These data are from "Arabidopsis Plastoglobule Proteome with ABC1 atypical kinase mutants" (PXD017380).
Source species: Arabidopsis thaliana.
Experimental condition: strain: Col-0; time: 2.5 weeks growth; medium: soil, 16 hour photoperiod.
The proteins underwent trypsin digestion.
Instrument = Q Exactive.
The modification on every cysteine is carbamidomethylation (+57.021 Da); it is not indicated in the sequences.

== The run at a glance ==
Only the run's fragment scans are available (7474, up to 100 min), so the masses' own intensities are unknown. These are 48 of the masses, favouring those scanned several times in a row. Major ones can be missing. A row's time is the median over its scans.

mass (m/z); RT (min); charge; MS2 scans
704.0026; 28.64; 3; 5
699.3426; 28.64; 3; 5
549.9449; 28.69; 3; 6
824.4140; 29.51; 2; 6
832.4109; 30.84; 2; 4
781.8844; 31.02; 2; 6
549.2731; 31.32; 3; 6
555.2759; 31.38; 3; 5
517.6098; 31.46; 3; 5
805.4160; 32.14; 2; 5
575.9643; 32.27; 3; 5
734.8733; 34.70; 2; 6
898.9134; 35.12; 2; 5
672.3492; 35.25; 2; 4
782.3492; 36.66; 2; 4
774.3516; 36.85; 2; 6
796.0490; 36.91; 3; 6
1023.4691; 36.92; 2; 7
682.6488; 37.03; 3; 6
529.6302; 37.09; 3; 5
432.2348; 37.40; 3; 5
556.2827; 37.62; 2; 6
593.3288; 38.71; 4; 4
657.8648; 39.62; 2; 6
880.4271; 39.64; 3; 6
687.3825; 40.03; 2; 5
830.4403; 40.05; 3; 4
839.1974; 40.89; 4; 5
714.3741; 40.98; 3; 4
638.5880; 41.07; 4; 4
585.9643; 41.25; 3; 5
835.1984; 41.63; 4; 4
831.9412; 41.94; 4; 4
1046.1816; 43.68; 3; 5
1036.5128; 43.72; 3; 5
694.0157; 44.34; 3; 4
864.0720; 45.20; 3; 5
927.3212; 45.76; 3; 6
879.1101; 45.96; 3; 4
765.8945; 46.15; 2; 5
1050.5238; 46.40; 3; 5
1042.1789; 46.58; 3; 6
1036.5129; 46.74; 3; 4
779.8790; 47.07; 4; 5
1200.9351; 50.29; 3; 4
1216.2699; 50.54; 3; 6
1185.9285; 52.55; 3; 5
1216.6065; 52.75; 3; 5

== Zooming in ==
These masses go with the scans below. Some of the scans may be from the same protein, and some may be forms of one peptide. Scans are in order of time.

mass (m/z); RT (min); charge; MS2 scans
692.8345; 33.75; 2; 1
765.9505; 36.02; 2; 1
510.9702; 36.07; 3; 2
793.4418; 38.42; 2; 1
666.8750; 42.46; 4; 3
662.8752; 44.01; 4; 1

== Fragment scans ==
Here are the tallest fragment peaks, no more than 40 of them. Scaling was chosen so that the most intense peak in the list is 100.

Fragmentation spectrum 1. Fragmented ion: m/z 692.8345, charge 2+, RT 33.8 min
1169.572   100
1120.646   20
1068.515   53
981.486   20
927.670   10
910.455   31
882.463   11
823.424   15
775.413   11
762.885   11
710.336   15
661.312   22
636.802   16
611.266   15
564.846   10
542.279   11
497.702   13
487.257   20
Fragment matches:
- 611.27: y5
- 710.34: y6
- 823.42: y7
- 910.46: y8
- 981.49: y9
- 1068.52: y10
- 1169.57: y11
Best candidate: SQTSASLVDFS[Formyl]SK [tentative] / SQTSASLVDFSS[Formyl]K [tentative]

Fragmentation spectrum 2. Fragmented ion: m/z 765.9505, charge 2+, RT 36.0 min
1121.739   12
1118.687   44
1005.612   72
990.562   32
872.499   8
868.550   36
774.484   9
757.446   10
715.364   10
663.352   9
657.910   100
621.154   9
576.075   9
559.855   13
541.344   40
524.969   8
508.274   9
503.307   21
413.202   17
Fragment matches:
- 868.55: y8
- 1005.61: y9
- 503.31: y9++
- 1118.69: y10
- 559.86: y10++
- 657.91: y12++
- 413.20: b4
- 663.35: b6
- 990.56: b9
- 508.27: b5-H2O
- 757.45: p-NH3++
Best candidate: SEPVIHTLLPLSPK [good]

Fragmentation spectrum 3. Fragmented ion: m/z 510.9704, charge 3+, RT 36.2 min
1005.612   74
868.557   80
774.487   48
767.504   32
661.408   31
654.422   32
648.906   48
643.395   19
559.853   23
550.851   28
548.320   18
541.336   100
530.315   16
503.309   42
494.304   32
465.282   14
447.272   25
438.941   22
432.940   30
Same neutral mass as scan 2, in a different charge state and at about the same time. Recurring here: scan 2's y8, y9, y9++ and y10++.
Fragment matches:
- 541.34: y5
- 654.42: y6
- 767.50: y7
- 868.56: y8
- 1005.61: y9
- 503.31: y9++
- 559.85: y10++
- 438.94: y12+++
- 494.30: y9-H2O++
- 550.85: y10-H2O++
- 648.91: y12-H2O++
- 447.27: internal PVIH
- 465.28: internal IHTL
- 548.32: internal PVIHT
- 661.41: internal PVIHTL
Best candidate: SEPVIHTLLPLSPK [good]

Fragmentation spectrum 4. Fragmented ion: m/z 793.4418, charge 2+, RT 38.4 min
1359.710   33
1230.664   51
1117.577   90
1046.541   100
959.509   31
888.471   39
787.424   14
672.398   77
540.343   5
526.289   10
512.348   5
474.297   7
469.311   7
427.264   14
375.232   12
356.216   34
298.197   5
Fragment matches:
- 474.30: y4
- 672.40: y6
- 787.42: y7
- 888.47: y8
- 959.51: y9
- 1046.54: y10
- 1117.58: y11
- 1230.66: y12
- 1359.71: y13
- 356.22: b3
- 540.34: b5
- 512.35: a5
- 526.29: internal PTVLD
Best candidate: LLELASATDPTVLDK [firm]

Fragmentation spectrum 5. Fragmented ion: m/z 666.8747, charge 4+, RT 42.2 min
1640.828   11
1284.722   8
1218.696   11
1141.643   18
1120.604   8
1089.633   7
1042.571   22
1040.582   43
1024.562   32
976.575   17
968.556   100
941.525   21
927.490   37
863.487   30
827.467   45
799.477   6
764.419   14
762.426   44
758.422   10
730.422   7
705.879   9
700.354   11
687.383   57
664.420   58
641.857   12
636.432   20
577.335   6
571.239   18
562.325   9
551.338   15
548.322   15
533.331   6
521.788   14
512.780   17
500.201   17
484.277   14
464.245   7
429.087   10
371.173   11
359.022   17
Fragment matches:
- 700.35: y5
- 927.49: y7
- 464.25: y7++
- 1040.58: y8
- 577.34: y9++
- 641.86: y10++
- 705.88: y11++
- 762.43: y12++
- 551.34: b5
- 664.42: b6
- 827.47: b7
- 941.53: b8
- 1042.57: b9
- 521.79: b9++
- 1141.64: b10
- 764.42: y6-CH4SO
- 863.49: y7-CH4SO
- 976.58: y8-CH4SO
- 1218.70: y10-CH4SO
- 730.42: y12-CH4SO++
- 533.33: b5-H2O
- 1024.56: b9-H2O
- 512.78: b9-H2O++
- 562.33: b10-H2O++
- 484.28: internal LQEL
Best candidate: RPIPSIYNTVLQELIVQQHLM[Oxidation]R [firm]

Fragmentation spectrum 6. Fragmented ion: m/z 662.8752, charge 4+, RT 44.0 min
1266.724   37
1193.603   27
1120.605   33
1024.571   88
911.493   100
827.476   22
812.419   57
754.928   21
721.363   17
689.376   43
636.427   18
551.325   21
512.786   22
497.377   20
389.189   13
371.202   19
Against scan 5, the neutral mass is about 16.00 Da lighter. Shared peaks include scan 5's b5 and b7. Moved by the same mass: that scan's y7 to 911.49, y8 to 1024.57.
Fragment matches:
- 812.42: y6
- 911.49: y7
- 1024.57: y8
- 512.79: y8++
- 551.33: b5
- 827.48: b7
- 689.38: y11-NH3++
Best candidate: RPIPSIYNTVLQELIVQQHLMR [tentative]

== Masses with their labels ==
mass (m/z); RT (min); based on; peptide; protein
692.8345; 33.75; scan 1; SQTSASLVDFS[Formyl]SK (site uncertain); THF1
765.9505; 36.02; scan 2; SEPVIHTLLPLSPK; ATPC1
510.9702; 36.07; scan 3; SEPVIHTLLPLSPK; ATPC1
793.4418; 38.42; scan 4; LLELASATDPTVLDK; THF1
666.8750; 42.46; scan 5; RPIPSIYNTVLQELIVQQHLM[Oxidation]R; THF1
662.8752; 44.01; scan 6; RPIPSIYNTVLQELIVQQHLMR (uncertain); THF1, if the peptide is right

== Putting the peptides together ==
- Scans 1, 4 and 5: 3 peptides of Protein THYLAKOID FORMATION 1, chloroplastic (THF1, Q9SKT0). These scans cover residues 80-101, 164-176 and 210-224 of its 300 residues. Scan 6 may belong here too.